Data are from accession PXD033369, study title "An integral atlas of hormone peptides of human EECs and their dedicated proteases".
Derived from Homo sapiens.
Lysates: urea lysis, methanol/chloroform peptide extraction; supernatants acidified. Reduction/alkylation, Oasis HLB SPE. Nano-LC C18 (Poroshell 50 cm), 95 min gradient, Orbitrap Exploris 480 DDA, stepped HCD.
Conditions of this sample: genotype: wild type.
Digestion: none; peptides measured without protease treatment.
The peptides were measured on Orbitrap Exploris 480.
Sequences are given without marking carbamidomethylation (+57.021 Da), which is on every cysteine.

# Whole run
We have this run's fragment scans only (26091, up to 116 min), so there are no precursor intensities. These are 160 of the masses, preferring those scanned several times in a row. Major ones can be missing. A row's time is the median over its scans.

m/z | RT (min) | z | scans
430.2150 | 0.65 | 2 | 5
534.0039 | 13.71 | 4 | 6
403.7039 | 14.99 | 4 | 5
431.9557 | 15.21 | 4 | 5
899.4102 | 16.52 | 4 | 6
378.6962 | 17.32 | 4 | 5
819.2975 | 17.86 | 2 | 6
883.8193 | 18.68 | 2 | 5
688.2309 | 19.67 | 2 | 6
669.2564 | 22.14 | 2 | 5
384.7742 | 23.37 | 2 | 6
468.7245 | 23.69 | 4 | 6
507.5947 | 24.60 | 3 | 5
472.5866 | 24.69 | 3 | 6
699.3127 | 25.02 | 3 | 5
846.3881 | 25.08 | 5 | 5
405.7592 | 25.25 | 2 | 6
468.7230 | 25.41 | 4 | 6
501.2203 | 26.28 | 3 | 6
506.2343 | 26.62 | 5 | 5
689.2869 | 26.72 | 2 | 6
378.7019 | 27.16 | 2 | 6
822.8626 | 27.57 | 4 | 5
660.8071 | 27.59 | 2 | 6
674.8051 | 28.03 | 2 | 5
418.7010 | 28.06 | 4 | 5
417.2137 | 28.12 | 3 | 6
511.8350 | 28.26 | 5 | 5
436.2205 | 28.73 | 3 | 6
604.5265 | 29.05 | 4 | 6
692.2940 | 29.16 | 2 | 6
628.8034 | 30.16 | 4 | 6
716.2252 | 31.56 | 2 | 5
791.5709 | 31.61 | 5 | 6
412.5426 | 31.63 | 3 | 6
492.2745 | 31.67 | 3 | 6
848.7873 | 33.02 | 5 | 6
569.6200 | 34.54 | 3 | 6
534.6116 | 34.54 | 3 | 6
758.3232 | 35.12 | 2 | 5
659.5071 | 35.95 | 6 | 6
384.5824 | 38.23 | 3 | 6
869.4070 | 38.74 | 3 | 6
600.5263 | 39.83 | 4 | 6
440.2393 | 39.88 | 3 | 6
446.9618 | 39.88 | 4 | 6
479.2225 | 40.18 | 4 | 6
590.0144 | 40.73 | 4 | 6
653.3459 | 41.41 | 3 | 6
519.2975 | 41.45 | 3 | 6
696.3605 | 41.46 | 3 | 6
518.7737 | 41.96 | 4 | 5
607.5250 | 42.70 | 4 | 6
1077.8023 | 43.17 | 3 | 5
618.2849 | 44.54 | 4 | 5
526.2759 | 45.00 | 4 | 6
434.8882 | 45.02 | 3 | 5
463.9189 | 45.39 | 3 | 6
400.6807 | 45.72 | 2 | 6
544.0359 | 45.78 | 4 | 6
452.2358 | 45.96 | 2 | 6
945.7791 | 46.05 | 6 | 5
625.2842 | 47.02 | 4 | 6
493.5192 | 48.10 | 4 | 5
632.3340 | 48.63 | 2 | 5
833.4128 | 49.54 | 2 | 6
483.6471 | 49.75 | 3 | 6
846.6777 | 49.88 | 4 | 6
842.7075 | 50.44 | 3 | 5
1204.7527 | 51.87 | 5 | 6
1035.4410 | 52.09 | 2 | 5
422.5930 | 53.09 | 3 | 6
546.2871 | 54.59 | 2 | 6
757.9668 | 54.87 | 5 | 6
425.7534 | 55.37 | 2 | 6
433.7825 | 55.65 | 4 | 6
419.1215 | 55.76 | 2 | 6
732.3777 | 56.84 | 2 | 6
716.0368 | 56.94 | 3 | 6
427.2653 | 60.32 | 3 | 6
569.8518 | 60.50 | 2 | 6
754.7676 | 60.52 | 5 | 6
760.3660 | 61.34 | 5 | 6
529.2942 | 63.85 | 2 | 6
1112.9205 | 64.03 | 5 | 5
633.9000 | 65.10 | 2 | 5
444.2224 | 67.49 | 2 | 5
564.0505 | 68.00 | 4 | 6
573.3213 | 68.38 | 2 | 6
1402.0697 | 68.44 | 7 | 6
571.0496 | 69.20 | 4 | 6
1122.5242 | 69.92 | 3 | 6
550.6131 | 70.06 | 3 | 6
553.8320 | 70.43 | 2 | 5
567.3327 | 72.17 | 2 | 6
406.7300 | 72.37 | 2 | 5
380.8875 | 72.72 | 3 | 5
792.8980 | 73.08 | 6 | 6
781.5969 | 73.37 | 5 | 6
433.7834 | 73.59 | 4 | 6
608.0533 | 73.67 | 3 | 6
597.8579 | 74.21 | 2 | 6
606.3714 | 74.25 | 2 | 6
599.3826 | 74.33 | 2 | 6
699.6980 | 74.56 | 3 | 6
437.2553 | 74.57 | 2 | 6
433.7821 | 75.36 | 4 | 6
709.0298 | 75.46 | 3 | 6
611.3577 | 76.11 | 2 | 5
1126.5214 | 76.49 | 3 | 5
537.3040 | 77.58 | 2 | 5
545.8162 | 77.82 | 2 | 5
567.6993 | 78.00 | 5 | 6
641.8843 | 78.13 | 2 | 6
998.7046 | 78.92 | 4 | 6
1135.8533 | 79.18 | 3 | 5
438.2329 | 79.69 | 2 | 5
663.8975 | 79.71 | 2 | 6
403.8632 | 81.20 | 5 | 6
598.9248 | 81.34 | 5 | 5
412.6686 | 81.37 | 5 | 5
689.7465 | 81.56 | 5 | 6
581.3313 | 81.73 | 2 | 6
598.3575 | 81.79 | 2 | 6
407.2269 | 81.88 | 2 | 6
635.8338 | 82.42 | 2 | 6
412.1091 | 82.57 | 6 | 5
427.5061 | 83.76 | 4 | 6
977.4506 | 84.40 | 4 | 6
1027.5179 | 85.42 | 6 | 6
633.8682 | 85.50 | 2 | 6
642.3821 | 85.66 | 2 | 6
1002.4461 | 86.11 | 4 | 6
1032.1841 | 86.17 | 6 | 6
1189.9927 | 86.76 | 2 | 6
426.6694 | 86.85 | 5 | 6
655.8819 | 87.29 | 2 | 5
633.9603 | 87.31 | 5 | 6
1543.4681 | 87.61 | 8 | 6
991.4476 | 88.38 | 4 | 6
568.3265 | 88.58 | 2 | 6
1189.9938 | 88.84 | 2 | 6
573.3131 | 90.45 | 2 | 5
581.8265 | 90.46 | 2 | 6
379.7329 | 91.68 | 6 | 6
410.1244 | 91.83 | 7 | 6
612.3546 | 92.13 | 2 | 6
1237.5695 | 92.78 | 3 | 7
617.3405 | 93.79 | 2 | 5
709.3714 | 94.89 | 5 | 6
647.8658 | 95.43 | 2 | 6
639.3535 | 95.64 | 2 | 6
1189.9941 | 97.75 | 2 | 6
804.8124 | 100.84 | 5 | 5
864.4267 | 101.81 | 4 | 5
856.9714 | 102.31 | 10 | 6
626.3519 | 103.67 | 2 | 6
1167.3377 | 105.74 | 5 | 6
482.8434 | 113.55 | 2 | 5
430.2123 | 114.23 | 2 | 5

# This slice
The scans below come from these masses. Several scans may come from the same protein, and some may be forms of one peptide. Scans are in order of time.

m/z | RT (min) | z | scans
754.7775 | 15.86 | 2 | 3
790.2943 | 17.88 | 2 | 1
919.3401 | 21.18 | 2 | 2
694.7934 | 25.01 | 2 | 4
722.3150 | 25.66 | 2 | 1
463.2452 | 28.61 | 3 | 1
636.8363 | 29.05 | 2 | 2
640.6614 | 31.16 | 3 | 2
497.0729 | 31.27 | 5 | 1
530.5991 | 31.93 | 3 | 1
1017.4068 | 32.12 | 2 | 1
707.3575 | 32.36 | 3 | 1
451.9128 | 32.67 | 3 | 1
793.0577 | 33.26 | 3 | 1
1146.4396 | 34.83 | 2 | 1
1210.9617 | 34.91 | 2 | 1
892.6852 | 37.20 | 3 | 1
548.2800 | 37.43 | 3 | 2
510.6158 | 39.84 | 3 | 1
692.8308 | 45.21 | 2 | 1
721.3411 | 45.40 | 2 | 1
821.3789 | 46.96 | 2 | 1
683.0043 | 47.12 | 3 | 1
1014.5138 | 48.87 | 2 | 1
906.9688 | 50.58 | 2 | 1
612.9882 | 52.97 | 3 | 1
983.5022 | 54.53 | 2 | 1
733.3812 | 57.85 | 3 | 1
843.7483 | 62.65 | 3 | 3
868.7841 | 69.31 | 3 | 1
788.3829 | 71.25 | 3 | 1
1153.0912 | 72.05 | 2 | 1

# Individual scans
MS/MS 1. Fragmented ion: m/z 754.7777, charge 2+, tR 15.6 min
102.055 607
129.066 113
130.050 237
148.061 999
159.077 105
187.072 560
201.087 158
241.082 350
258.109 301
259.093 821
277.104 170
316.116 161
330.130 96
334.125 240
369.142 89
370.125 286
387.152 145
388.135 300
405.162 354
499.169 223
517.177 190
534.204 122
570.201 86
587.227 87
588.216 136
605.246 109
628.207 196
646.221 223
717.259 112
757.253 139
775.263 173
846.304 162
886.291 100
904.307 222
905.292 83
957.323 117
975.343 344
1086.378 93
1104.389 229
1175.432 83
Peptide call: EEEEEEEAEAGEE (secure, 99%)
Fragment matches:
| m/z | ion |
|---|---|
| 148.061 | y1 |
| 259.093 | b2 |
| 102.055 | a1 |
| 187.072 | int GE |
| 405.162 | y4 |
| 241.082 | b2-H2O |
| 975.343 | b8 |
| 258.109 | int EAG |
| 388.135 | b3 |
| 370.125 | b3-H2O |
| 334.125 | y3 |
| 130.050 | y1-H2O |
| 1104.389 | b9 |
| 646.221 | b5 |
| 499.169 | b4-H2O |
| 904.307 | b7 |
| 628.207 | b5-H2O |
| 517.177 | b4 |
| 775.263 | b6 |
| 277.104 | y2 |
| 316.116 | y3-H2O |
| 201.087 | int EA |
| 387.152 | y4-H2O |
| 757.253 | b6-H2O |
| 534.204 | y5 |
| 129.066 | int AG |
| 605.246 | y6 |
| 159.077 | int GE-CO |
| 886.291 | b7-H2O |
| 330.130 | int EEA |
| 1086.378 | b9-H2O |
| 587.227 | y6-H2O |
| 1175.432 | b10 |

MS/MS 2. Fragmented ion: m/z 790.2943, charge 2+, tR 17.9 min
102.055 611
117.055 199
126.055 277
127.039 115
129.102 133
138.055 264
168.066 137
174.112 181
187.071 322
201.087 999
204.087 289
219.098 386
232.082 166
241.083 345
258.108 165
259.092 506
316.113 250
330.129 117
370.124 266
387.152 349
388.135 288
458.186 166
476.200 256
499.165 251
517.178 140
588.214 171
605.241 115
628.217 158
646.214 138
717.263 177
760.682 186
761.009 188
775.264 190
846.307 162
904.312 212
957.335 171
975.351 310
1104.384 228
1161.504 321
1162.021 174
Relative to scan 1, the neutral mass is about 71.03 Da heavier. The peaks in common include scan 1's b2, b3, b4, b5, b6, b7, b8 and b9. Moved by the same mass: scan 1's y1 to 219.098 (y2 here), y4 to 476.200 (y5 here), y5 to 605.241 (y6 here).
Peptide call: EEEEEEEAEAGEEA (secure, 99%)
Fragment matches:
| m/z | ion |
|---|---|
| 201.087 | y2-H2O |
| 102.055 | a1 |
| 259.092 | b2 |
| 219.098 | y2 |
| 387.152 | y4-H2O |
| 241.083 | b2-H2O |
| 187.071 | int GE |
| 975.351 | b8 |
| 388.135 | b3 |
| 370.124 | b3-H2O |
| 476.200 | y5 |
| 499.165 | b4-H2O |
| 316.113 | int GEE |
| 1104.384 | b9 |
| 904.312 | b7 |
| 775.264 | b6 |
| 957.335 | b8-H2O |
| 458.186 | y5-H2O |
| 258.108 | int EAG |
| 628.217 | b5-H2O |
| 517.178 | b4 |
| 646.214 | b5 |
| 330.129 | y3-H2O |
| 605.241 | y6 |

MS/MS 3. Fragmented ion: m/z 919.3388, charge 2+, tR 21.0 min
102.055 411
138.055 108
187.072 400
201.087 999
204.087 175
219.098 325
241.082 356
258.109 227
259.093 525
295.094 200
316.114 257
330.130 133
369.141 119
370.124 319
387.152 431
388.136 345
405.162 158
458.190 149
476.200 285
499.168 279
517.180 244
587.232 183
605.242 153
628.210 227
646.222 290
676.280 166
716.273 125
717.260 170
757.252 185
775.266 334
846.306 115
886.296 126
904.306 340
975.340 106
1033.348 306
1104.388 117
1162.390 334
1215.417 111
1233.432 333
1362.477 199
Compared with scan 2, the neutral mass is about 258.09 Da heavier. Recurring here: that scan's b3, b4, b5, b6, b7, y2, y5 and y6. Moved by the same mass: that scan's b8 to 1233.432 (b10 here), b9 to 1362.477 (b11 here).
Peptide call: EEEEEEEEEAEAGEEA (secure, 99%)
Fragment matches:
| m/z | ion |
|---|---|
| 201.087 | y2-H2O |
| 259.093 | b2 |
| 387.152 | y4-H2O |
| 102.055 | a1 |
| 187.072 | int GE |
| 241.082 | b2-H2O |
| 388.136 | b3 |
| 904.306 | b7 |
| 775.266 | b6 |
| 1162.390 | b9 |
| 1233.432 | b10 |
| 219.098 | y2 |
| 370.124 | b3-H2O |
| 1033.348 | b8 |
| 646.222 | b5 |
| 476.200 | y5 |
| 499.168 | b4-H2O |
| 316.114 | int GEE |
| 517.180 | b4 |
| 628.210 | b5-H2O |
| 258.109 | int EAG |
| 1362.477 | b11 |
| 757.252 | b6-H2O |
| 587.232 | y6-H2O |
| 676.280 | y7 |
| 405.162 | y4 |
| 605.242 | y6 |
| 458.190 | y5-H2O |
| 330.130 | y3-H2O |
| 886.296 | b7-H2O |
| 1215.417 | b10-H2O |

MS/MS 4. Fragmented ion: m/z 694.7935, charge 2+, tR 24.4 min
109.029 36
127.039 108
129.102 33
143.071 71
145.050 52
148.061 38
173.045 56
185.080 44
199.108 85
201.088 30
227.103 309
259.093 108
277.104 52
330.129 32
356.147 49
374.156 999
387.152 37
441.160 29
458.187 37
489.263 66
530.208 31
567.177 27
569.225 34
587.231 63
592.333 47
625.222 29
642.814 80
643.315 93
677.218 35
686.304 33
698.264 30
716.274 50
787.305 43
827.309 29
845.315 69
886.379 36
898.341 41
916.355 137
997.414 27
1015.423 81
Peptide call: EEAEAGEEAVPEE (secure, 99%)
Fragment matches:
| m/z | ion |
|---|---|
| 374.156 | y3 |
| 227.103 | int PE |
| 916.355 | b9 |
| 259.093 | b2 |
| 199.108 | int PE-CO |
| 1015.423 | b10 |
| 845.315 | b8 |
| 587.231 | b6 |
| 277.104 | y2 |
| 716.274 | b7 |
| 356.147 | y3-H2O |
| 898.341 | b9-H2O |
| 148.061 | y1 |
| 387.152 | int EAGE |
| 569.225 | b6-H2O |
| 330.129 | b3 |
| 530.208 | b5 |
| 201.088 | int EA |
| 698.264 | b7-H2O |
| 441.160 | b4-H2O |
| 827.309 | b8-H2O |
| 997.414 | b10-H2O |

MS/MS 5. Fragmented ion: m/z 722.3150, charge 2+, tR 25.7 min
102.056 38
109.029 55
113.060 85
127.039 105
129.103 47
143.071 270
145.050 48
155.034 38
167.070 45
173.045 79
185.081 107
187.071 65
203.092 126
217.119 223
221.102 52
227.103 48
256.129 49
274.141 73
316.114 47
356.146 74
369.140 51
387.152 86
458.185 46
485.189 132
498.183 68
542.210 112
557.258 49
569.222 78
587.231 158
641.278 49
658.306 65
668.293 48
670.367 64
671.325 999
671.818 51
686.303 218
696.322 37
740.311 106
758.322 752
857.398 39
Peptide call: EAGEEAVPEEEGPT (probable, 90%)
Fragment matches:
| m/z | ion |
|---|---|
| 758.322 | y7 |
| 217.119 | y2 |
| 686.303 | b7 |
| 587.231 | b6 |
| 485.189 | int PEEE |
| 542.210 | int PEEEG |
| 740.311 | y7-H2O |
| 387.152 | b4 |
| 569.222 | b6-H2O |
| 356.146 | int PEE |
| 274.141 | y3 |
| 498.183 | b5-H2O |
| 658.306 | a7 |
| 187.071 | int GE |
| 369.140 | b4-H2O |
| 256.129 | y3-H2O |
| 668.293 | b7-H2O |
| 227.103 | int PE |
| 316.114 | int GEE |
| 857.398 | y8 |
| 102.056 | a1 |

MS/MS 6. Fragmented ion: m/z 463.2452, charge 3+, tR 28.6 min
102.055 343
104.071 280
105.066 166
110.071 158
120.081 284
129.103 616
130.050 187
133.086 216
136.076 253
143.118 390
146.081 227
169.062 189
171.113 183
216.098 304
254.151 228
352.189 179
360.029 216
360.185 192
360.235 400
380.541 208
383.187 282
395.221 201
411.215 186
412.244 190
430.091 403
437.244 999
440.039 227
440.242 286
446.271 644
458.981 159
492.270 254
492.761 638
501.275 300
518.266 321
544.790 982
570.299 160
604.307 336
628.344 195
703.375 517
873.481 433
Peptide call: EGLSQGLVDREKG (probable, 90%)
Fragment matches:
| m/z | ion |
|---|---|
| 437.244 | y8(2+) |
| 544.790 | y10(2+) |
| 492.761 | y9-NH3(2+) |
| 703.375 | y6 |
| 873.481 | y8 |
| 102.055 | a1 |
| 604.307 | y5 |
| 501.275 | y9(2+) |
| 492.270 | y9-H2O(2+) |
| 169.062 | b2-H2O |
| 352.189 | y6(2+) |

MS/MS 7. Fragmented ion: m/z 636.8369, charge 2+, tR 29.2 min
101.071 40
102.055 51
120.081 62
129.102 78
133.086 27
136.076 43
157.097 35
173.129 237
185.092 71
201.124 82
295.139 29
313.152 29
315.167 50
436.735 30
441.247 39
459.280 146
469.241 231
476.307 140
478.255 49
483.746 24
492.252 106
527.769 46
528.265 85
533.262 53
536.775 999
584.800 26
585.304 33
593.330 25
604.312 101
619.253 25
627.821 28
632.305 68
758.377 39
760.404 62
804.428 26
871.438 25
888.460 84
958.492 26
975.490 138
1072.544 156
Peptide call: SLPSQKYPGPQA (secure, 99%)
Fragment matches:
| m/z | ion |
|---|---|
| 536.775 | y10(2+) |
| 173.129 | a2 |
| 469.241 | y5 |
| 1072.544 | y10 |
| 975.490 | y9 |
| 604.312 | int PSQKY |
| 528.265 | y10-NH3(2+) |
| 888.460 | y8 |
| 201.124 | b2 |
| 185.092 | int PS |
| 632.305 | y6 |
| 760.404 | y7 |
| 315.167 | y3 |
| 527.769 | y10-H2O(2+) |
| 136.076 | Imm-Y |
| 101.071 | Imm-Q |
| 441.247 | int PSQK |
| 157.097 | int PS-CO |
| 585.304 | y11-NH3(2+)+i |
| 295.139 | int PSQ-H2O |
| 313.152 | int PSQ |
| 584.800 | y11-NH3(2+) |
| 804.428 | b7 |
| 871.438 | y8-NH3 |

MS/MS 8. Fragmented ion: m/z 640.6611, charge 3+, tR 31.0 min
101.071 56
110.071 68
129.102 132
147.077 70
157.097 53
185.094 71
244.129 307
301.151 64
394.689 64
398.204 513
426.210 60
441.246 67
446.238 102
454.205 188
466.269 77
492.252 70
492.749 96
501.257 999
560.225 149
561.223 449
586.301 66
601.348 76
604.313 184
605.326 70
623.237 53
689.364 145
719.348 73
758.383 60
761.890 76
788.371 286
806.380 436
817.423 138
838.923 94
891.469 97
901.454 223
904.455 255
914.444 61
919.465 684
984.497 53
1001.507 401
Peptide call: TNTHPPASLPSQKYPGPQ (secure, 99%)
Fragment matches:
| m/z | ion |
|---|---|
| 501.257 | y9(2+) |
| 919.465 | b9 |
| 398.204 | y4 |
| 806.380 | b8 |
| 1001.507 | y9 |
| 244.129 | y2 |
| 788.371 | b8-H2O |
| 904.455 | y8 |
| 901.454 | b9-H2O |
| 454.205 | b4 |
| 604.313 | int PSQKY |
| 689.364 | y6 |
| 817.423 | y7 |
| 446.238 | int KYPG |
| 891.469 | a9 |
| 492.749 | y9-NH3(2+) |
| 838.923 | b16(2+) |
| 466.269 | int PPASL |
| 761.890 | b14(2+) |
| 719.348 | b7 |
| 185.094 | int PS |
| 147.077 | y1 |
| 492.252 | y9-H2O(2+) |
| 110.071 | Imm-H |
| 441.246 | int PSQK |
| 394.689 | b8-H2O(2+) |
| 301.151 | y3 |
| 426.210 | a4 |
| 101.071 | Imm-Q |
| 157.097 | int PS-CO |

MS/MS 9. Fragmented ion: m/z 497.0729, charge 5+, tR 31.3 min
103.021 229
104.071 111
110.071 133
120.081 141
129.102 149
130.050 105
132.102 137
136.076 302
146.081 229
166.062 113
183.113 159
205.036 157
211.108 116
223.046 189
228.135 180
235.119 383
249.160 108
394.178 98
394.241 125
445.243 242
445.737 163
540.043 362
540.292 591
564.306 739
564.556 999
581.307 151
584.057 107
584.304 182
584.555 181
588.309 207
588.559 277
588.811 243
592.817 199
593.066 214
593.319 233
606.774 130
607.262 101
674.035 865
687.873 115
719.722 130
Peptide call: LNPHPSLGYKEIRKGESRSEAL (uncertain, 60%)
Fragment matches:
| m/z | ion |
|---|---|
| 674.035 | y18(3+) |
| 136.076 | Imm-Y |
| 228.135 | b2 |
| 132.102 | y1 |
| 110.071 | Imm-H |
| 719.722 | y19(3+) |
| 211.108 | b2-NH3 |
| 687.873 | y12(2+) |

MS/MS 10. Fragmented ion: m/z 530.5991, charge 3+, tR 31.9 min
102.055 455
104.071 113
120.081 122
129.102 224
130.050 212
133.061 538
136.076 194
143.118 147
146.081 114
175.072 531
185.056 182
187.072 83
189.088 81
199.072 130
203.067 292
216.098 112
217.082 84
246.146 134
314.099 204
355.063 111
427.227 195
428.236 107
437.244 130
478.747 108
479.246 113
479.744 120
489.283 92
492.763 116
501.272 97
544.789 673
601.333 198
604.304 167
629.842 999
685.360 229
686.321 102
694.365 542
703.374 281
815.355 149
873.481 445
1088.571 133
Against scan 6, this peptide measures about 202.06 Da heavier. Shared peaks include scan 6's y5, y6, y8, y8(2+), y9(2+) and y10(2+).
Peptide call: DSEGLSQGLVDREKG (secure, 99%)
Fragment matches:
| m/z | ion |
|---|---|
| 629.842 | y12(2+) |
| 544.789 | y10(2+) |
| 694.365 | y13(2+) |
| 175.072 | a2 |
| 102.055 | Imm-E |
| 873.481 | y8 |
| 203.067 | b2 |
| 703.374 | y6 |
| 685.360 | y6-H2O |
| 314.099 | b3-H2O |
| 601.333 | y11(2+) |
| 185.056 | b2-H2O |
| 604.304 | y5 |
| 1088.571 | y10 |
| 437.244 | y8(2+) |
| 199.072 | int SE-H2O |
| 492.763 | y9-NH3(2+) |
| 216.098 | int SQ |
| 428.236 | y8-H2O(2+) |
| 501.272 | y9(2+) |
| 489.283 | y4 |
| 217.082 | int SE |
| 187.072 | int EG |
| 189.088 | int SE-CO |

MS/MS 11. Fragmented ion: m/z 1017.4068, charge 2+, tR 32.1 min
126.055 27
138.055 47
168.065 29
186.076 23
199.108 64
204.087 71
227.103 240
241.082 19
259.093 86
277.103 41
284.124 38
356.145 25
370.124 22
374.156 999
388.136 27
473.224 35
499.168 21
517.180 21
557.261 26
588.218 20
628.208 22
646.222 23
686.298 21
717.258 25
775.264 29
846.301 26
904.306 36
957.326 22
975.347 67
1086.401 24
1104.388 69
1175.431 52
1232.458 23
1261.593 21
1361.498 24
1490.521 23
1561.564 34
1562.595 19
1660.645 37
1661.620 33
Compared with scan 2, the neutral mass is about 454.22 Da heavier. The peaks in common include scan 2's b2, b3, b4, b5, b6, b7, b8 and b9.
Peptide call: EEEEEEEAEAGEEAVPEE (probable, 90%)
Fragment matches:
| m/z | ion |
|---|---|
| 374.156 | y3 |
| 227.103 | int PE |
| 259.093 | b2 |
| 1104.388 | b9 |
| 975.347 | b8 |
| 199.108 | int PE-CO |
| 1175.431 | b10 |
| 277.103 | y2 |
| 1660.645 | b15 |
| 904.306 | b7 |
| 473.224 | y4 |
| 1561.564 | b14 |
| 775.264 | b6 |
| 388.136 | b3 |
| 356.145 | y3-H2O |
| 1361.498 | b12 |
| 1490.521 | b13 |
| 646.222 | b5 |
| 1232.458 | b11 |
| 628.208 | b5-H2O |
| 370.124 | b3-H2O |
| 957.326 | b8-H2O |
| 499.168 | b4-H2O |
| 517.180 | b4 |
| 241.082 | b2-H2O |

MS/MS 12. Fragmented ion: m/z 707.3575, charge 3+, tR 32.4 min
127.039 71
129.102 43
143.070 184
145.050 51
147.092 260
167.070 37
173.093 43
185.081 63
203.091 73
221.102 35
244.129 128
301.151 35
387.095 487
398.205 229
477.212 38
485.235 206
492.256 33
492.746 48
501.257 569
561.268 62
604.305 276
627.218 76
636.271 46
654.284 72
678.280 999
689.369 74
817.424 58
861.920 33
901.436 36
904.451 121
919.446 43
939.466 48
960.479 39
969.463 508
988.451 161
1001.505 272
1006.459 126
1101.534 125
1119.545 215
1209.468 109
Compared with scan 8, this peptide measures about 200.09 Da heavier. Shared peaks include scan 8's y2, y3, y4, y6, y7, y8, y9 and y9(2+). Moved by the same mass, divided by the ion's charge: scan 8's b4 to 654.284 (b6 here), b8 to 1006.459 (b10 here), b9 to 1119.545 (b11 here), b14(2+) to 861.920 (b16(2+) here).
Peptide call: EATNTHPPASLPSQKYPGPQ (secure, 99%)
Fragment matches:
| m/z | ion |
|---|---|
| 501.257 | y9(2+) |
| 1001.505 | y9 |
| 398.205 | y4 |
| 1119.545 | b11 |
| 988.451 | b10-H2O |
| 244.129 | y2 |
| 1006.459 | b10 |
| 1101.534 | b11-H2O |
| 904.451 | y8 |
| 689.369 | y6 |
| 654.284 | b6 |
| 561.268 | y5 |
| 817.424 | y7 |
| 492.746 | y9-NH3(2+) |
| 636.271 | b6-H2O |
| 173.093 | a2 |
| 960.479 | y18(2+) |
| 301.151 | y3 |
| 492.256 | y9-H2O(2+) |
| 861.920 | b16(2+) |

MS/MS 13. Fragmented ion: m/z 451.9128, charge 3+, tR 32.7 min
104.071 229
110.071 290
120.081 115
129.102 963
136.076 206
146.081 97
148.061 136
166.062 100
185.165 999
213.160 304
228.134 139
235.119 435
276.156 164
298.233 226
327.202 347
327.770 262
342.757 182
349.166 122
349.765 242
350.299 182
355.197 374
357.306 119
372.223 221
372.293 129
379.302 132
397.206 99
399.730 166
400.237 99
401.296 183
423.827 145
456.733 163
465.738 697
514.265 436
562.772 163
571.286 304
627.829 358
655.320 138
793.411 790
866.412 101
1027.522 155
Peptide call: VLNPHPSLGYKE (secure, 99%)
Fragment matches:
| m/z | ion |
|---|---|
| 185.165 | a2 |
| 793.411 | y7 |
| 465.738 | y8(2+) |
| 514.265 | y9(2+) |
| 235.119 | int PH |
| 355.197 | int PSLG |
| 627.829 | y11(2+) |
| 327.202 | b3 |
| 213.160 | b2 |
| 571.286 | y10(2+) |
| 110.071 | Imm-H |
| 136.076 | Imm-Y |
| 276.156 | y2 |
| 456.733 | y8-H2O(2+) |
| 562.772 | y10-NH3(2+) |
| 1027.522 | y9 |
| 228.134 | int LN |
| 148.061 | y1 |
| 397.206 | y7(2+) |

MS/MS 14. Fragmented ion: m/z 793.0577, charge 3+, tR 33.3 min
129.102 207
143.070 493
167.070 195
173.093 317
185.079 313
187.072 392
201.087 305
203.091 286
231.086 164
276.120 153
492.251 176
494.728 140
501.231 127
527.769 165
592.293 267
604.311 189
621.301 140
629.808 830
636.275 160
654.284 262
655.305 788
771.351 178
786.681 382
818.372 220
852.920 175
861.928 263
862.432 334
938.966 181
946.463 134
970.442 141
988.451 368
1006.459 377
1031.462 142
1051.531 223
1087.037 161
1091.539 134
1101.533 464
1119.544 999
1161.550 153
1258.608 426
Against scan 12, the neutral mass is about 257.10 Da heavier. Recurring here: that scan's b6, b10, b11 and b16(2+). Moved by the same mass: that scan's y2 to 501.231 (y5 here), y4 to 655.305 (y7 here), y5 to 818.372 (y8 here), y6 to 946.463 (y9 here), y8 to 1161.550 (y11 here).
Peptide call: EATNTHPPASLPSQKYPGPQAEG (secure, 99%)
Fragment matches:
| m/z | ion |
|---|---|
| 1119.544 | b11 |
| 629.808 | y12(2+) |
| 655.305 | y7 |
| 1101.533 | b11-H2O |
| 1258.608 | y12 |
| 187.072 | y2-H2O |
| 1006.459 | b10 |
| 988.451 | b10-H2O |
| 862.432 | y17(2+) |
| 173.093 | a2 |
| 201.087 | b2 |
| 861.928 | b16(2+) |
| 654.284 | b6 |
| 818.372 | y8 |
| 604.311 | int PSQKY |
| 938.966 | b18(2+) |
| 852.920 | b16-H2O(2+) |
| 1087.037 | b21(2+) |
| 636.275 | b6-H2O |
| 276.120 | y3 |
| 1161.550 | y11 |
| 494.728 | b10-H2O(2+) |
| 946.463 | y9 |
| 501.231 | y5 |

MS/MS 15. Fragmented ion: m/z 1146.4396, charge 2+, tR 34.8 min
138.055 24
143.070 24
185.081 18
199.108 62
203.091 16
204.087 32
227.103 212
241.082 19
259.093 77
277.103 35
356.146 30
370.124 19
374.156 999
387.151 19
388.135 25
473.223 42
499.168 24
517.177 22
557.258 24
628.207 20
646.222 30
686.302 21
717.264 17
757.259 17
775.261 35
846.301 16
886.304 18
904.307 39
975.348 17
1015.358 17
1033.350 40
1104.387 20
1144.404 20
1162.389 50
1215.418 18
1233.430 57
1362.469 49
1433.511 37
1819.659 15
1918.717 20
Compared with scan 11, the neutral mass is about 258.07 Da heavier. The peaks in common include that scan's b3, b4, b5, b6, b7, y2, y3 and y4. Shifted by that mass: that scan's b8 to 1233.430 (b10 here), b9 to 1362.469 (b11 here), b10 to 1433.511 (b12 here), b14 to 1819.659 (b16 here), b15 to 1918.717 (b17 here).
Peptide call: EEEEEEEEEAEAGEEAVPEE (secure, 99%)
Fragment matches:
| m/z | ion |
|---|---|
| 374.156 | y3 |
| 227.103 | int PE |
| 259.093 | b2 |
| 199.108 | int PE-CO |
| 1233.430 | b10 |
| 1162.389 | b9 |
| 1362.469 | b11 |
| 473.223 | y4 |
| 1033.350 | b8 |
| 904.307 | b7 |
| 1433.511 | b12 |
| 277.103 | y2 |
| 775.261 | b6 |
| 646.222 | b5 |
| 356.146 | y3-H2O |
| 388.135 | b3 |
| 499.168 | b4-H2O |
| 517.177 | b4 |
| 628.207 | b5-H2O |
| 1918.717 | b17 |
| 241.082 | b2-H2O |
| 387.151 | int EAGE |
| 370.124 | b3-H2O |
| 1215.418 | b10-H2O |
| 886.304 | b7-H2O |
| 757.259 | b6-H2O |
| 1819.659 | b16 |

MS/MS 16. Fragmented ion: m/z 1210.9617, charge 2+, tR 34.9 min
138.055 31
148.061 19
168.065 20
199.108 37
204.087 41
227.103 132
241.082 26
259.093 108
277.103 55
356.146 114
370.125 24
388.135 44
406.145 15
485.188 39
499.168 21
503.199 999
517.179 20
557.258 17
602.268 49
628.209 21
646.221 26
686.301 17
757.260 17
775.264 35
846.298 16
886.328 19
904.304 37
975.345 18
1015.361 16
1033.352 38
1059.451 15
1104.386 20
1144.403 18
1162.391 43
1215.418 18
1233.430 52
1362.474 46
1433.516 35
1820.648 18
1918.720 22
Compared with scan 15, this peptide measures about 129.04 Da heavier. Shared peaks include scan 15's b7, b8, b9, b10, b11, b12, b17 and y2. Shifted by that mass: that scan's y3 to 503.199 (y4 here), y4 to 602.268 (y5 here).
Peptide call: EEEEEEEEEAEAGEEAVPEEE (secure, 99%)
Fragment matches:
| m/z | ion |
|---|---|
| 503.199 | y4 |
| 227.103 | int PE |
| 356.146 | int PEE |
| 259.093 | b2 |
| 277.103 | y2 |
| 1233.430 | b10 |
| 602.268 | y5 |
| 1362.474 | b11 |
| 388.135 | b3 |
| 1162.391 | b9 |
| 485.188 | y4-H2O |
| 1033.352 | b8 |
| 199.108 | int PE-CO |
| 904.304 | b7 |
| 1433.516 | b12 |
| 775.264 | b6 |
| 646.221 | b5 |
| 241.082 | b2-H2O |
| 370.125 | b3-H2O |
| 1918.720 | b17 |
| 628.209 | b5-H2O |
| 499.168 | b4-H2O |
| 517.179 | b4 |
| 148.061 | y1 |
| 1215.418 | b10-H2O |
| 757.260 | b6-H2O |
| 406.145 | y3 |
| 1059.451 | y10 |

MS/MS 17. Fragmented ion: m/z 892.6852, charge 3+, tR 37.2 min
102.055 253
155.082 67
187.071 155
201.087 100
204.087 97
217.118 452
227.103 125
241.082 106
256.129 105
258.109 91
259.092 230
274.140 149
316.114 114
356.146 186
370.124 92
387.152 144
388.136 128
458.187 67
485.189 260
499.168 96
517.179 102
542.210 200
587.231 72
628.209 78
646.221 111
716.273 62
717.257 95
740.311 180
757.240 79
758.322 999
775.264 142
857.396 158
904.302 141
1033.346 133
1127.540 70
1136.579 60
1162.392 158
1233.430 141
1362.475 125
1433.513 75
Compared with scan 16, the neutral mass is about 255.12 Da heavier. The peaks in common include that scan's b5, b6, b7, b8, b9, b10, b11 and b12. Shifted by that mass: that scan's y4 to 758.322 (y7 here), y5 to 857.396 (y8 here).
Peptide call: EEEEEEEEEAEAGEEAVPEEEGPT (secure, 99%)
Fragment matches:
| m/z | ion |
|---|---|
| 758.322 | y7 |
| 217.118 | y2 |
| 485.189 | int PEEE |
| 102.055 | a1 |
| 259.092 | b2 |
| 542.210 | int PEEEG |
| 356.146 | int PEE |
| 740.311 | y7-H2O |
| 857.396 | y8 |
| 1162.392 | b9 |
| 187.071 | int GE |
| 274.140 | y3 |
| 387.152 | int EAGE |
| 775.264 | b6 |
| 904.302 | b7 |
| 1233.430 | b10 |
| 1033.346 | b8 |
| 388.136 | b3 |
| 227.103 | int PE |
| 1362.475 | b11 |
| 316.114 | int GEE |
| 646.221 | b5 |
| 241.082 | b2-H2O |
| 256.129 | y3-H2O |
| 517.179 | b4 |
| 201.087 | int EA |
| 499.168 | b4-H2O |
| 370.124 | b3-H2O |
| 258.109 | int EAG |
| 628.209 | b5-H2O |
| 1433.513 | b12 |
| 155.082 | int GP |

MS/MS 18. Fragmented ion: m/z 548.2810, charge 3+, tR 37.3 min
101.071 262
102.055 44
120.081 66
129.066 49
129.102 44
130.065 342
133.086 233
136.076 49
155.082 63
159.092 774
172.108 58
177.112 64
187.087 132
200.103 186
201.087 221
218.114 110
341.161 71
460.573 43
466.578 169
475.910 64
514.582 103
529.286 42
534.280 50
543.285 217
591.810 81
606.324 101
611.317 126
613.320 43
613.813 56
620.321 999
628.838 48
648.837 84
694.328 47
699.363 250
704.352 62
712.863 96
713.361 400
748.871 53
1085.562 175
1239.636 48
Peptide call: VDREKGLSAEPGWQA (probable, 90%)
Fragment matches:
| m/z | ion |
|---|---|
| 620.321 | b12(2+) |
| 159.092 | Imm-W |
| 713.361 | b13(2+) |
| 101.071 | Imm-Q |
| 201.087 | y2-NH3 |
| 543.285 | b10(2+) |
| 200.103 | y2-H2O |
| 1085.562 | b10 |
| 611.317 | b5-NH3 |
| 218.114 | y2 |
| 591.810 | b11(2+) |
| 341.161 | int PGW |
| 155.082 | int PG |
| 704.352 | b13-H2O(2+) |
| 534.280 | b10-H2O(2+) |
| 1239.636 | b12 |
| 102.055 | Imm-E |

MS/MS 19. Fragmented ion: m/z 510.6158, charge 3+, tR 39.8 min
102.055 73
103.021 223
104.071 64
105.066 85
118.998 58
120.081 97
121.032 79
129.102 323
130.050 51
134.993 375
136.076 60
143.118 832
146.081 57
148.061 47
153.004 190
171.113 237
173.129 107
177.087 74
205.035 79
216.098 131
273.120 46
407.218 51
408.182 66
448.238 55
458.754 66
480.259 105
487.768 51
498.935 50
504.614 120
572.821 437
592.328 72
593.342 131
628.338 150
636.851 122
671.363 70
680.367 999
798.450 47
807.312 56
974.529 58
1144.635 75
Peptide call: GLSQGLVDREKGLSA (probable, 90%)
Fragment matches:
| m/z | ion |
|---|---|
| 680.367 | y13(2+) |
| 143.118 | a2 |
| 572.821 | y11(2+) |
| 171.113 | b2 |
| 628.338 | y12-NH3(2+) |
| 216.098 | int SQ |
| 636.851 | y12(2+) |
| 504.614 | prec-H2O(3+) |
| 1144.635 | y11 |
| 177.087 | y2 |
| 102.055 | Imm-E |
| 592.328 | b11(2+) |
| 671.363 | y13-H2O(2+) |
| 974.529 | y9 |
| 487.768 | y9(2+) |
| 273.120 | int SQG |

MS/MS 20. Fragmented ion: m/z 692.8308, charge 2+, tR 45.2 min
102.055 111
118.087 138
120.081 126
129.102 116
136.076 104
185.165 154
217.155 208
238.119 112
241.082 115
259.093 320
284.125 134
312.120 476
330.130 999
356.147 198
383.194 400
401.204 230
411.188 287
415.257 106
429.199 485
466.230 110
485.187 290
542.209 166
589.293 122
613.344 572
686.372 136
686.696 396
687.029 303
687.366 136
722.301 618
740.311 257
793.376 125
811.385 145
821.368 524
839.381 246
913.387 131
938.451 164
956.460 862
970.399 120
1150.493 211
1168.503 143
Peptide call: EEAVPEEEGPTVV (secure, 99%)
Fragment matches:
| m/z | ion |
|---|---|
| 330.130 | b3 |
| 956.460 | y9 |
| 429.199 | b4 |
| 312.120 | b3-H2O |
| 259.093 | b2 |
| 485.187 | int PEEE |
| 411.188 | b4-H2O |
| 401.204 | a4 |
| 1150.493 | b11-H2O |
| 217.155 | y2 |
| 356.147 | int PEE |
| 542.209 | int PEEEG |
| 938.451 | y9-H2O |
| 1168.503 | b11 |
| 118.087 | y1 |
| 284.125 | int EGP |
| 913.387 | b8 |
| 970.399 | b9 |
| 241.082 | b2-H2O |
| 102.055 | a1 |
| 415.257 | y4 |

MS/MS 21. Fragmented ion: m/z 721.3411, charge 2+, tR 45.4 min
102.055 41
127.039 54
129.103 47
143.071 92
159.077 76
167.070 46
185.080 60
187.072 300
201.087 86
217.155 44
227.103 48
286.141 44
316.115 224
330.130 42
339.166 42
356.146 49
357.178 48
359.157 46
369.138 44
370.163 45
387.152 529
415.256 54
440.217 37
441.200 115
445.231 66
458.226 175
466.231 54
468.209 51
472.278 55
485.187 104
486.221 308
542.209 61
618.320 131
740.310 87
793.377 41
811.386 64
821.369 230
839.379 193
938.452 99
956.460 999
Against scan 20, the neutral mass is about 57.02 Da heavier. The peaks in common include that scan's y2, y4 and y9. Shifted by that mass: scan 20's b2 to 316.115 (b3 here), b3 to 387.152 (b4 here), b4 to 486.221 (b5 here).
Peptide call: GEEAVPEEEGPTVV (secure, 99%)
Fragment matches:
| m/z | ion |
|---|---|
| 956.460 | y9 |
| 387.152 | b4 |
| 486.221 | b5 |
| 187.072 | b2 |
| 316.115 | b3 |
| 458.226 | a5 |
| 485.187 | int PEEE |
| 938.452 | y9-H2O |
| 201.087 | int EA |
| 159.077 | a2 |
| 542.209 | int PEEEG |
| 472.278 | y5 |
| 415.256 | y4 |
| 468.209 | b5-H2O |
| 356.146 | int PEE |
| 227.103 | int PE |
| 359.157 | a4 |
| 369.138 | b4-H2O |
| 217.155 | y2 |
| 330.130 | int EEA |
| 102.055 | Imm-E |

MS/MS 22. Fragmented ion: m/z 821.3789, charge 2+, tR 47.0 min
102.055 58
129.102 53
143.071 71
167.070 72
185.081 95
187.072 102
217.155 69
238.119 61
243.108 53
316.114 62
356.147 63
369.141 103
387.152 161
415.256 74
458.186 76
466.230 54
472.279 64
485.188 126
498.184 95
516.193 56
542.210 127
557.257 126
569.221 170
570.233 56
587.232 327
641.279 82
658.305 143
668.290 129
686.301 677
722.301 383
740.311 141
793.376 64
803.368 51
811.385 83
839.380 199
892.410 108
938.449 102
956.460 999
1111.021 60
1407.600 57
Compared with scan 5, the neutral mass is about 198.13 Da heavier. Shared peaks include scan 5's b4, b6 and b7. Shifted by that mass: that scan's y2 to 415.256 (y4 here), y3 to 472.279 (y5 here), y7 to 956.460 (y9 here).
Peptide call: EAGEEAVPEEEGPTVV (probable, 90%)
Fragment matches:
| m/z | ion |
|---|---|
| 956.460 | y9 |
| 686.301 | b7 |
| 587.232 | b6 |
| 569.221 | b6-H2O |
| 387.152 | b4 |
| 658.305 | a7 |
| 668.290 | b7-H2O |
| 542.210 | int PEEEG |
| 485.188 | int PEEE |
| 369.141 | b4-H2O |
| 187.072 | int GE |
| 938.449 | y9-H2O |
| 498.184 | b5-H2O |
| 415.256 | y4 |
| 217.155 | y2 |
| 472.279 | y5 |
| 356.147 | int PEE |
| 316.114 | int GEE |
| 102.055 | a1 |
| 1407.600 | b14-H2O |
| 516.193 | b5 |

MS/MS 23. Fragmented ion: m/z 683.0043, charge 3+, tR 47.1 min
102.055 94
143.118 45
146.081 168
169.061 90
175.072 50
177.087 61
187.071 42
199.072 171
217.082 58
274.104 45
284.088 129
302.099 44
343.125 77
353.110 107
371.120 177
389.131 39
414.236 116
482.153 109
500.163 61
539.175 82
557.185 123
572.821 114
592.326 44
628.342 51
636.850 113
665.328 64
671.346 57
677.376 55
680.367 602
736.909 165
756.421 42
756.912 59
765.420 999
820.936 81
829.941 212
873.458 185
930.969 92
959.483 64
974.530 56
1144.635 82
Relative to scan 19, the neutral mass is about 517.17 Da heavier. Recurring here: that scan's y2, y9, y11, y11(2+), y12(2+) and y13(2+).
Peptide call: EGDSEGLSQGLVDREKGLSA (secure, 99%)
Fragment matches:
| m/z | ion |
|---|---|
| 765.420 | y15(2+) |
| 680.367 | y13(2+) |
| 829.941 | y16(2+) |
| 873.458 | y17(2+) |
| 371.120 | b4-H2O |
| 199.072 | int SE-H2O |
| 736.909 | y14(2+) |
| 284.088 | b3-H2O |
| 557.185 | b6-H2O |
| 572.821 | y11(2+) |
| 636.850 | y12(2+) |
| 102.055 | a1 |
| 930.969 | y18(2+) |
| 169.061 | b2-H2O |
| 1144.635 | y11 |
| 820.936 | y16-H2O(2+) |
| 959.483 | y19(2+) |
| 500.163 | b5-H2O |
| 177.087 | y2 |
| 756.912 | y15-NH3(2+) |
| 217.082 | int SE |
| 974.530 | y9 |
| 628.342 | y12-NH3(2+) |
| 274.104 | a3 |
| 302.099 | b3 |
| 187.071 | b2 |
| 756.421 | y15-H2O(2+) |
| 389.131 | b4 |

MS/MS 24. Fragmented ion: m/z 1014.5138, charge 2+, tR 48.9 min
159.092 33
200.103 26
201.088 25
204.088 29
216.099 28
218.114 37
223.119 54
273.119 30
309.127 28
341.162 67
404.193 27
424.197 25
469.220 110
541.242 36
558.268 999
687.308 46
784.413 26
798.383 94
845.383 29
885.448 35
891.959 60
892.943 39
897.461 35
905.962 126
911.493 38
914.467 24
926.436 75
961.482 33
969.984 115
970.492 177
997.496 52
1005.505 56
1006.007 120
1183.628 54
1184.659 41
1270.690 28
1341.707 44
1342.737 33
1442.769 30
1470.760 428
Compared with scan 18, the neutral mass is about 385.19 Da heavier. The peaks in common include scan 18's y2. Shifted by that mass, divided by the ion's charge: scan 18's b10 to 1470.760 (b14 here), b11(2+) to 784.413 (b15(2+) here), b13(2+) to 905.962 (b17(2+) here).
Peptide call: SQGLVDREKGLSAEPGWQA (secure, 99%)
Fragment matches:
| m/z | ion |
|---|---|
| 558.268 | y5 |
| 1470.760 | b14 |
| 970.492 | b18(2+)+i |
| 905.962 | b17(2+) |
| 1006.007 | prec-NH3(2+) |
| 969.984 | b18(2+) |
| 469.220 | int PGWQ |
| 341.162 | int PGW |
| 1005.505 | prec-H2O(2+) |
| 1183.628 | b11 |
| 687.308 | y6 |
| 1341.707 | b13 |
| 218.114 | y2 |
| 541.242 | y5-NH3 |
| 885.448 | b8 |
| 897.461 | b17-NH3(2+) |
| 961.482 | b18-NH3(2+) |
| 159.092 | Imm-W |
| 273.119 | b3 |
| 1442.769 | a14 |
| 845.383 | y8 |
| 216.099 | b2 |
| 1270.690 | b12 |
| 404.193 | y3 |
| 784.413 | b15(2+) |
| 200.103 | y2-H2O |
| 201.088 | y2-NH3 |

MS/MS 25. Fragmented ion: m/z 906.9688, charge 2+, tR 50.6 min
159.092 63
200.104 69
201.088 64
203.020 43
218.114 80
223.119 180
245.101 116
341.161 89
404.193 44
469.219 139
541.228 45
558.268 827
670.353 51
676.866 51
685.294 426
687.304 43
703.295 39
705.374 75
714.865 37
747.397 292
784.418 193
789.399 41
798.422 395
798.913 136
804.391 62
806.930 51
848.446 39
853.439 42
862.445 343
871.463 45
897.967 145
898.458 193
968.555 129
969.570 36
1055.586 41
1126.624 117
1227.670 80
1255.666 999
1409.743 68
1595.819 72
Against scan 18, the neutral mass is about 170.10 Da heavier. Shared peaks include that scan's y2. Moved by the same mass, divided by the ion's charge: scan 18's b10 to 1255.666 (b12 here), b11(2+) to 676.866 (b13(2+) here), b12 to 1409.743 (b14 here), b12(2+) to 705.374 (b14(2+) here), b13(2+) to 798.422 (b15(2+) here).
Peptide call: GLVDREKGLSAEPGWQA (secure, 99%)
Fragment matches:
| m/z | ion |
|---|---|
| 1255.666 | b12 |
| 558.268 | y5 |
| 798.422 | b15(2+) |
| 862.445 | b16(2+) |
| 898.458 | prec-NH3(2+) |
| 897.967 | prec-H2O(2+) |
| 469.219 | int PGWQ |
| 968.555 | b9 |
| 1126.624 | b11 |
| 341.161 | int PGW |
| 218.114 | y2 |
| 1227.670 | a12 |
| 705.374 | b14(2+) |
| 1595.819 | b15 |
| 200.104 | y2-H2O |
| 1409.743 | b14 |
| 201.088 | y2-NH3 |
| 159.092 | Imm-W |
| 676.866 | b13(2+) |
| 670.353 | b6 |
| 404.193 | y3 |
| 687.304 | y6 |
| 853.439 | b16-H2O(2+) |
| 1055.586 | b10 |
| 714.865 | y13(2+) |

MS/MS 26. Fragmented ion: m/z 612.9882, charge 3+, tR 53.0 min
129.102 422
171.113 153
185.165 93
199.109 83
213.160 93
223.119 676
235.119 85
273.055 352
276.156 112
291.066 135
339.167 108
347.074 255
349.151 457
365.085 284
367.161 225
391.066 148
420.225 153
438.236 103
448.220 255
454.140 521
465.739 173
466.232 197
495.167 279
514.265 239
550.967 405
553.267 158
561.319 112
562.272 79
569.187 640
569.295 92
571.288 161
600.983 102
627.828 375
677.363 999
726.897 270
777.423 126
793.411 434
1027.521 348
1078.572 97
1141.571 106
Relative to scan 13, the neutral mass is about 483.23 Da heavier. The peaks in common include that scan's y2, y7, y8(2+), y9, y9(2+), y10(2+) and y11(2+).
Peptide call: EGPTVVLNPHPSLGYKE (secure, 99%)
Fragment matches:
| m/z | ion |
|---|---|
| 677.363 | y12(2+) |
| 793.411 | y7 |
| 550.967 | y15(3+) |
| 627.828 | y11(2+) |
| 1027.521 | y9 |
| 726.897 | y13(2+) |
| 514.265 | y9(2+) |
| 367.161 | b4-H2O |
| 466.232 | b5-H2O |
| 465.739 | y8(2+) |
| 571.288 | y10(2+) |
| 777.423 | y14(2+) |
| 276.156 | y2 |
| 1141.571 | y10 |

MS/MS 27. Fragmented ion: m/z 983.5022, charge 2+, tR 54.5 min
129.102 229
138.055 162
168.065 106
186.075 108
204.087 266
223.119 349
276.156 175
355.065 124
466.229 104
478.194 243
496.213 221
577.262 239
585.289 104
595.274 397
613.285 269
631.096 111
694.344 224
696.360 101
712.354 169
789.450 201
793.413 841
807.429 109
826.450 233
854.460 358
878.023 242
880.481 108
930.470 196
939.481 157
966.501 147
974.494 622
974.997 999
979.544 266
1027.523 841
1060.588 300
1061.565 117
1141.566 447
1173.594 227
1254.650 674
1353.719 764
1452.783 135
Relative to scan 26, this peptide measures about 129.05 Da heavier. Recurring here: that scan's y2, y7, y9 and y10.
Peptide call: EEGPTVVLNPHPSLGYKE (secure, 99%)
Fragment matches:
| m/z | ion |
|---|---|
| 974.997 | prec-NH3(2+) |
| 1027.523 | y9 |
| 793.413 | y7 |
| 1353.719 | y12 |
| 1254.650 | y11 |
| 974.494 | prec-H2O(2+) |
| 1141.566 | y10 |
| 595.274 | b6-H2O |
| 854.460 | y16(2+) |
| 613.285 | b6 |
| 1173.594 | b11 |
| 694.344 | b7-H2O |
| 930.470 | y8 |
| 276.156 | y2 |
| 712.354 | b7 |
| 939.481 | b9 |
| 1452.783 | y13 |
| 807.429 | b8-H2O |
| 585.289 | a6 |
| 696.360 | y6 |

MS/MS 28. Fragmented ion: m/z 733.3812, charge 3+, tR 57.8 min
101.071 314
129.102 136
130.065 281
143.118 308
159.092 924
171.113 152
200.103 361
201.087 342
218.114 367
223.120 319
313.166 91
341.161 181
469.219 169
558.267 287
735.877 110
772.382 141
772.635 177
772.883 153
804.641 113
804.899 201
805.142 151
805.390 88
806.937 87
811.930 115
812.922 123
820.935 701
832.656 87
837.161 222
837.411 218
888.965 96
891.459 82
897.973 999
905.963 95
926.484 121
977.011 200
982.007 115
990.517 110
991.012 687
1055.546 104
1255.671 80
Relative to scan 24, this peptide measures about 170.11 Da heavier. Shared peaks include that scan's y2 and y5. Moved by the same mass, divided by the ion's charge: that scan's b8 to 1055.546 (b10 here), b17(2+) to 991.012 (b19(2+) here).
Peptide call: GLSQGLVDREKGLSAEPGWQA (probable, 90%)
Fragment matches:
| m/z | ion |
|---|---|
| 897.973 | b18(2+) |
| 159.092 | Imm-W |
| 820.935 | b16(2+) |
| 991.012 | b19(2+) |
| 218.114 | y2 |
| 200.103 | y2-H2O |
| 201.087 | y2-NH3 |
| 101.071 | Imm-Q |
| 143.118 | a2 |
| 558.267 | y5 |
| 341.161 | int PGW |
| 469.219 | int PGWQ |
| 772.883 | y14(2+)+i |
| 171.113 | b2 |
| 772.382 | y14(2+) |
| 982.007 | b19-H2O(2+) |
| 811.930 | b16-H2O(2+) |
| 1055.546 | b10 |
| 888.965 | b18-H2O(2+) |

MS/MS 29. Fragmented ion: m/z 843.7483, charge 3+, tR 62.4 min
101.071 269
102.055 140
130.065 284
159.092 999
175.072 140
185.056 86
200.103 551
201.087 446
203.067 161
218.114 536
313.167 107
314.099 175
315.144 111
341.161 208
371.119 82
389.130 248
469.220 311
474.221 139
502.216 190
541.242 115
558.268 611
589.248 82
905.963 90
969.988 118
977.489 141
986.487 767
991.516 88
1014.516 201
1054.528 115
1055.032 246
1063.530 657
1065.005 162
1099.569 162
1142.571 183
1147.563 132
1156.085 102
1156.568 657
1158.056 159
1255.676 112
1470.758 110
Relative to scan 28, this peptide measures about 331.10 Da heavier. Shared peaks include that scan's y2 and y5. Moved by the same mass, divided by the ion's charge: that scan's b2 to 502.216 (b5 here), b18(2+) to 1063.530 (b21(2+) here), b19(2+) to 1156.568 (b22(2+) here).
Peptide call: DSEGLSQGLVDREKGLSAEPGWQA (probable, 90%)
Fragment matches:
| m/z | ion |
|---|---|
| 159.092 | Imm-W |
| 986.487 | b10 |
| 1063.530 | b21(2+) |
| 1156.568 | b22(2+) |
| 558.268 | y5 |
| 200.103 | y2-H2O |
| 218.114 | y2 |
| 201.087 | y2-NH3 |
| 469.220 | int PGWQ |
| 101.071 | Imm-Q |
| 389.130 | b4 |
| 1055.032 | b21-H2O(2+)+i |
| 341.161 | int PGW |
| 1014.516 | y19(2+) |
| 502.216 | b5 |
| 314.099 | b3-H2O |
| 1099.569 | y21(2+) |
| 203.067 | b2 |
| 977.489 | b19-H2O(2+) |
| 175.072 | a2 |
| 102.055 | Imm-E |
| 474.221 | a5 |
| 1147.563 | b22-H2O(2+) |
| 541.242 | y5-NH3 |
| 1054.528 | b21-H2O(2+) |
| 315.144 | int WQ |
| 185.056 | b2-H2O |
| 371.119 | b4-H2O |
| 589.248 | b6 |

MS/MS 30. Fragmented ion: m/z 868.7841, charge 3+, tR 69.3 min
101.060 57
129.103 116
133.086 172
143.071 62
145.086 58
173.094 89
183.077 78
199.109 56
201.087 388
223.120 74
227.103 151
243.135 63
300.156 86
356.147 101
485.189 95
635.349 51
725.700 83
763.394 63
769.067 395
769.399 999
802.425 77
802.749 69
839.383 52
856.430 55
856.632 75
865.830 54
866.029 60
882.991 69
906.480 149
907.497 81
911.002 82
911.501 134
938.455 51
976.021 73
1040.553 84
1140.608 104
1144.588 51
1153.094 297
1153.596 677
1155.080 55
Peptide call: EAVPEEEGPTVVLNPHPSLGYKEI (uncertain, 60%)
Fragment matches:
| m/z | ion |
|---|---|
| 769.399 | y21(3+)+i |
| 1153.596 | y21(2+)+i |
| 769.067 | y21(3+) |
| 201.087 | b2 |
| 1153.094 | y21(2+) |
| 911.501 | y17(2+)+i |
| 1140.608 | y10 |
| 356.147 | int PEE |
| 485.189 | int PEEE |
| 173.094 | a2 |
| 300.156 | b3 |
| 911.002 | y17(2+) |
| 183.077 | b2-H2O |
| 243.135 | y2-H2O |
| 1144.588 | y21-NH3(2+) |

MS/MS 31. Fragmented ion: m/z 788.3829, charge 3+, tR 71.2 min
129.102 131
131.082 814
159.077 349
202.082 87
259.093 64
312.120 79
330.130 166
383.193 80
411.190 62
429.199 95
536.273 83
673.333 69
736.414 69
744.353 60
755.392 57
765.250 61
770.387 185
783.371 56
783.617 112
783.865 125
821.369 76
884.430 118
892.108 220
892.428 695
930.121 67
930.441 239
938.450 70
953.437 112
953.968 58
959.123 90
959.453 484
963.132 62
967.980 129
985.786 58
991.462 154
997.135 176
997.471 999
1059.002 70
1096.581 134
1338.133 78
Compared with scan 20, this peptide measures about 978.48 Da heavier. The peaks in common include scan 20's b2, b3 and b4. Shifted by that mass: scan 20's y1 to 1096.581 (y10 here).
Peptide call: EEAVPEEEGPTVVLNPHPSLGY (probable, 90%)
Fragment matches:
| m/z | ion |
|---|---|
| 770.387 | y7 |
| 330.130 | b3 |
| 1096.581 | y10 |
| 967.980 | y18(2+) |
| 884.430 | y8 |
| 429.199 | b4 |
| 536.273 | y5 |
| 312.120 | b3-H2O |
| 673.333 | y6 |
| 259.093 | b2 |
| 411.190 | b4-H2O |
| 953.968 | b18-H2O(2+) |

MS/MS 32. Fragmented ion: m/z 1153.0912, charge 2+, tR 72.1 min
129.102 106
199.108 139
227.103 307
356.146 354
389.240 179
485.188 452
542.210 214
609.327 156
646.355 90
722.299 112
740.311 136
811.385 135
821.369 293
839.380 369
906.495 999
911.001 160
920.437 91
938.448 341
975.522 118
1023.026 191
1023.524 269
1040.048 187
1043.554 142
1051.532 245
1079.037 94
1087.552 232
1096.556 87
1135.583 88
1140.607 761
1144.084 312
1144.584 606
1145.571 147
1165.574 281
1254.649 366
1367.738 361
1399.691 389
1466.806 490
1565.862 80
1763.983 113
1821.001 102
Peptide call: PEEEGPTVVLNPHPSLGYKEI (secure, 99%)
Fragment matches:
| m/z | ion |
|---|---|
| 906.495 | y8 |
| 1140.607 | y10 |
| 1144.584 | prec-NH3(2+) |
| 1466.806 | y13 |
| 485.188 | b4 |
| 1399.691 | b13 |
| 839.380 | b8 |
| 1254.649 | y11 |
| 1367.738 | y12 |
| 356.146 | b3 |
| 938.448 | b9 |
| 1144.084 | prec-H2O(2+) |
| 227.103 | b2 |
| 821.369 | b8-H2O |
| 1165.574 | b11 |
| 1023.524 | b19(2+)+i |
| 1051.532 | b10 |
| 1087.552 | b20(2+) |
| 542.210 | b5 |
| 1023.026 | b19(2+) |
| 1040.048 | y19(2+) |
| 389.240 | y3 |
| 911.001 | y17(2+) |
| 609.327 | y5 |
| 1043.554 | y9 |
| 199.108 | a2 |
| 740.311 | b7 |
| 811.385 | a8 |
| 975.522 | y18(2+) |
| 1763.983 | y16 |
| 722.299 | b7-H2O |
| 1821.001 | y17 |
| 1079.037 | b20-NH3(2+) |
| 920.437 | b9-H2O |
| 646.355 | int PSLGYK |
| 1565.862 | y14 |

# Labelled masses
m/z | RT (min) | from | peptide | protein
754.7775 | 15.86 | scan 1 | EEEEEEEAEAGEE | CHGA
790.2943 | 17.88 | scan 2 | EEEEEEEAEAGEEA | CHGA
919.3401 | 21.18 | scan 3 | EEEEEEEEEAEAGEEA | CHGA
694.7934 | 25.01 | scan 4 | EEAEAGEEAVPEE | CHGA
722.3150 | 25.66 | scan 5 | EAGEEAVPEEEGPT | CHGA
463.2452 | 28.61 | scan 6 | EGLSQGLVDREKG | CHGA
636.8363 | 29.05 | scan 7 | SLPSQKYPGPQA | CHGA
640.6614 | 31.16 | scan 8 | TNTHPPASLPSQKYPGPQ | CHGA
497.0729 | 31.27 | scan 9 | LNPHPSLGYKEIRKGESRSEAL (uncertain) | CHGA, if the peptide is right
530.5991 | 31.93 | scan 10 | DSEGLSQGLVDREKG | CHGA
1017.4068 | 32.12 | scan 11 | EEEEEEEAEAGEEAVPEE | CHGA
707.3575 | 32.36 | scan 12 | EATNTHPPASLPSQKYPGPQ | CHGA
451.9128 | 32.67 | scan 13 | VLNPHPSLGYKE | CHGA
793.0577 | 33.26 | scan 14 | EATNTHPPASLPSQKYPGPQAEG | CHGA
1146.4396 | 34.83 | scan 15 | EEEEEEEEEAEAGEEAVPEE | CHGA
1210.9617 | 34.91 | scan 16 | EEEEEEEEEAEAGEEAVPEEE | CHGA
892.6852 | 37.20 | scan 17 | EEEEEEEEEAEAGEEAVPEEEGPT | CHGA
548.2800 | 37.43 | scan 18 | VDREKGLSAEPGWQA | CHGA
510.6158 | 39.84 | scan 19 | GLSQGLVDREKGLSA | CHGA
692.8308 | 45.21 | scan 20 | EEAVPEEEGPTVV | CHGA
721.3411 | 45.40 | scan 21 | GEEAVPEEEGPTVV | CHGA
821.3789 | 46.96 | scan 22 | EAGEEAVPEEEGPTVV | CHGA
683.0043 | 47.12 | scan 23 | EGDSEGLSQGLVDREKGLSA | CHGA
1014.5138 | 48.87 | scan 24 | SQGLVDREKGLSAEPGWQA | CHGA
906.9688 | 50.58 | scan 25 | GLVDREKGLSAEPGWQA | CHGA
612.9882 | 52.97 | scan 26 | EGPTVVLNPHPSLGYKE | CHGA
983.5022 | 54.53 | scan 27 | EEGPTVVLNPHPSLGYKE | CHGA
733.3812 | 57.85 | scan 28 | GLSQGLVDREKGLSAEPGWQA | CHGA
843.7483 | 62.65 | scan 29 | DSEGLSQGLVDREKGLSAEPGWQA | CHGA
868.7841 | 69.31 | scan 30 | EAVPEEEGPTVVLNPHPSLGYKEI (uncertain) | CHGA, if the peptide is right
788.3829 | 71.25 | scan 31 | EEAVPEEEGPTVVLNPHPSLGY | CHGA
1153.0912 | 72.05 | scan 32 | PEEEGPTVVLNPHPSLGYKEI | CHGA

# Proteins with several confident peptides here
- Scans 1, 2, 3, 4, 5, 6, 7, 8, 10, 11, 12, 13, 14, 15, 16, 17, 18, 19, 20, 21, 22, 23, 24, 25, 26, 27, 28, 29, 31 and 32: 30 peptides of Chromogranin-A (CHGA, P10645). These scans cover residues 179-225 and 228-265 of its 457 residues. Scans 9 and 30 may belong here too.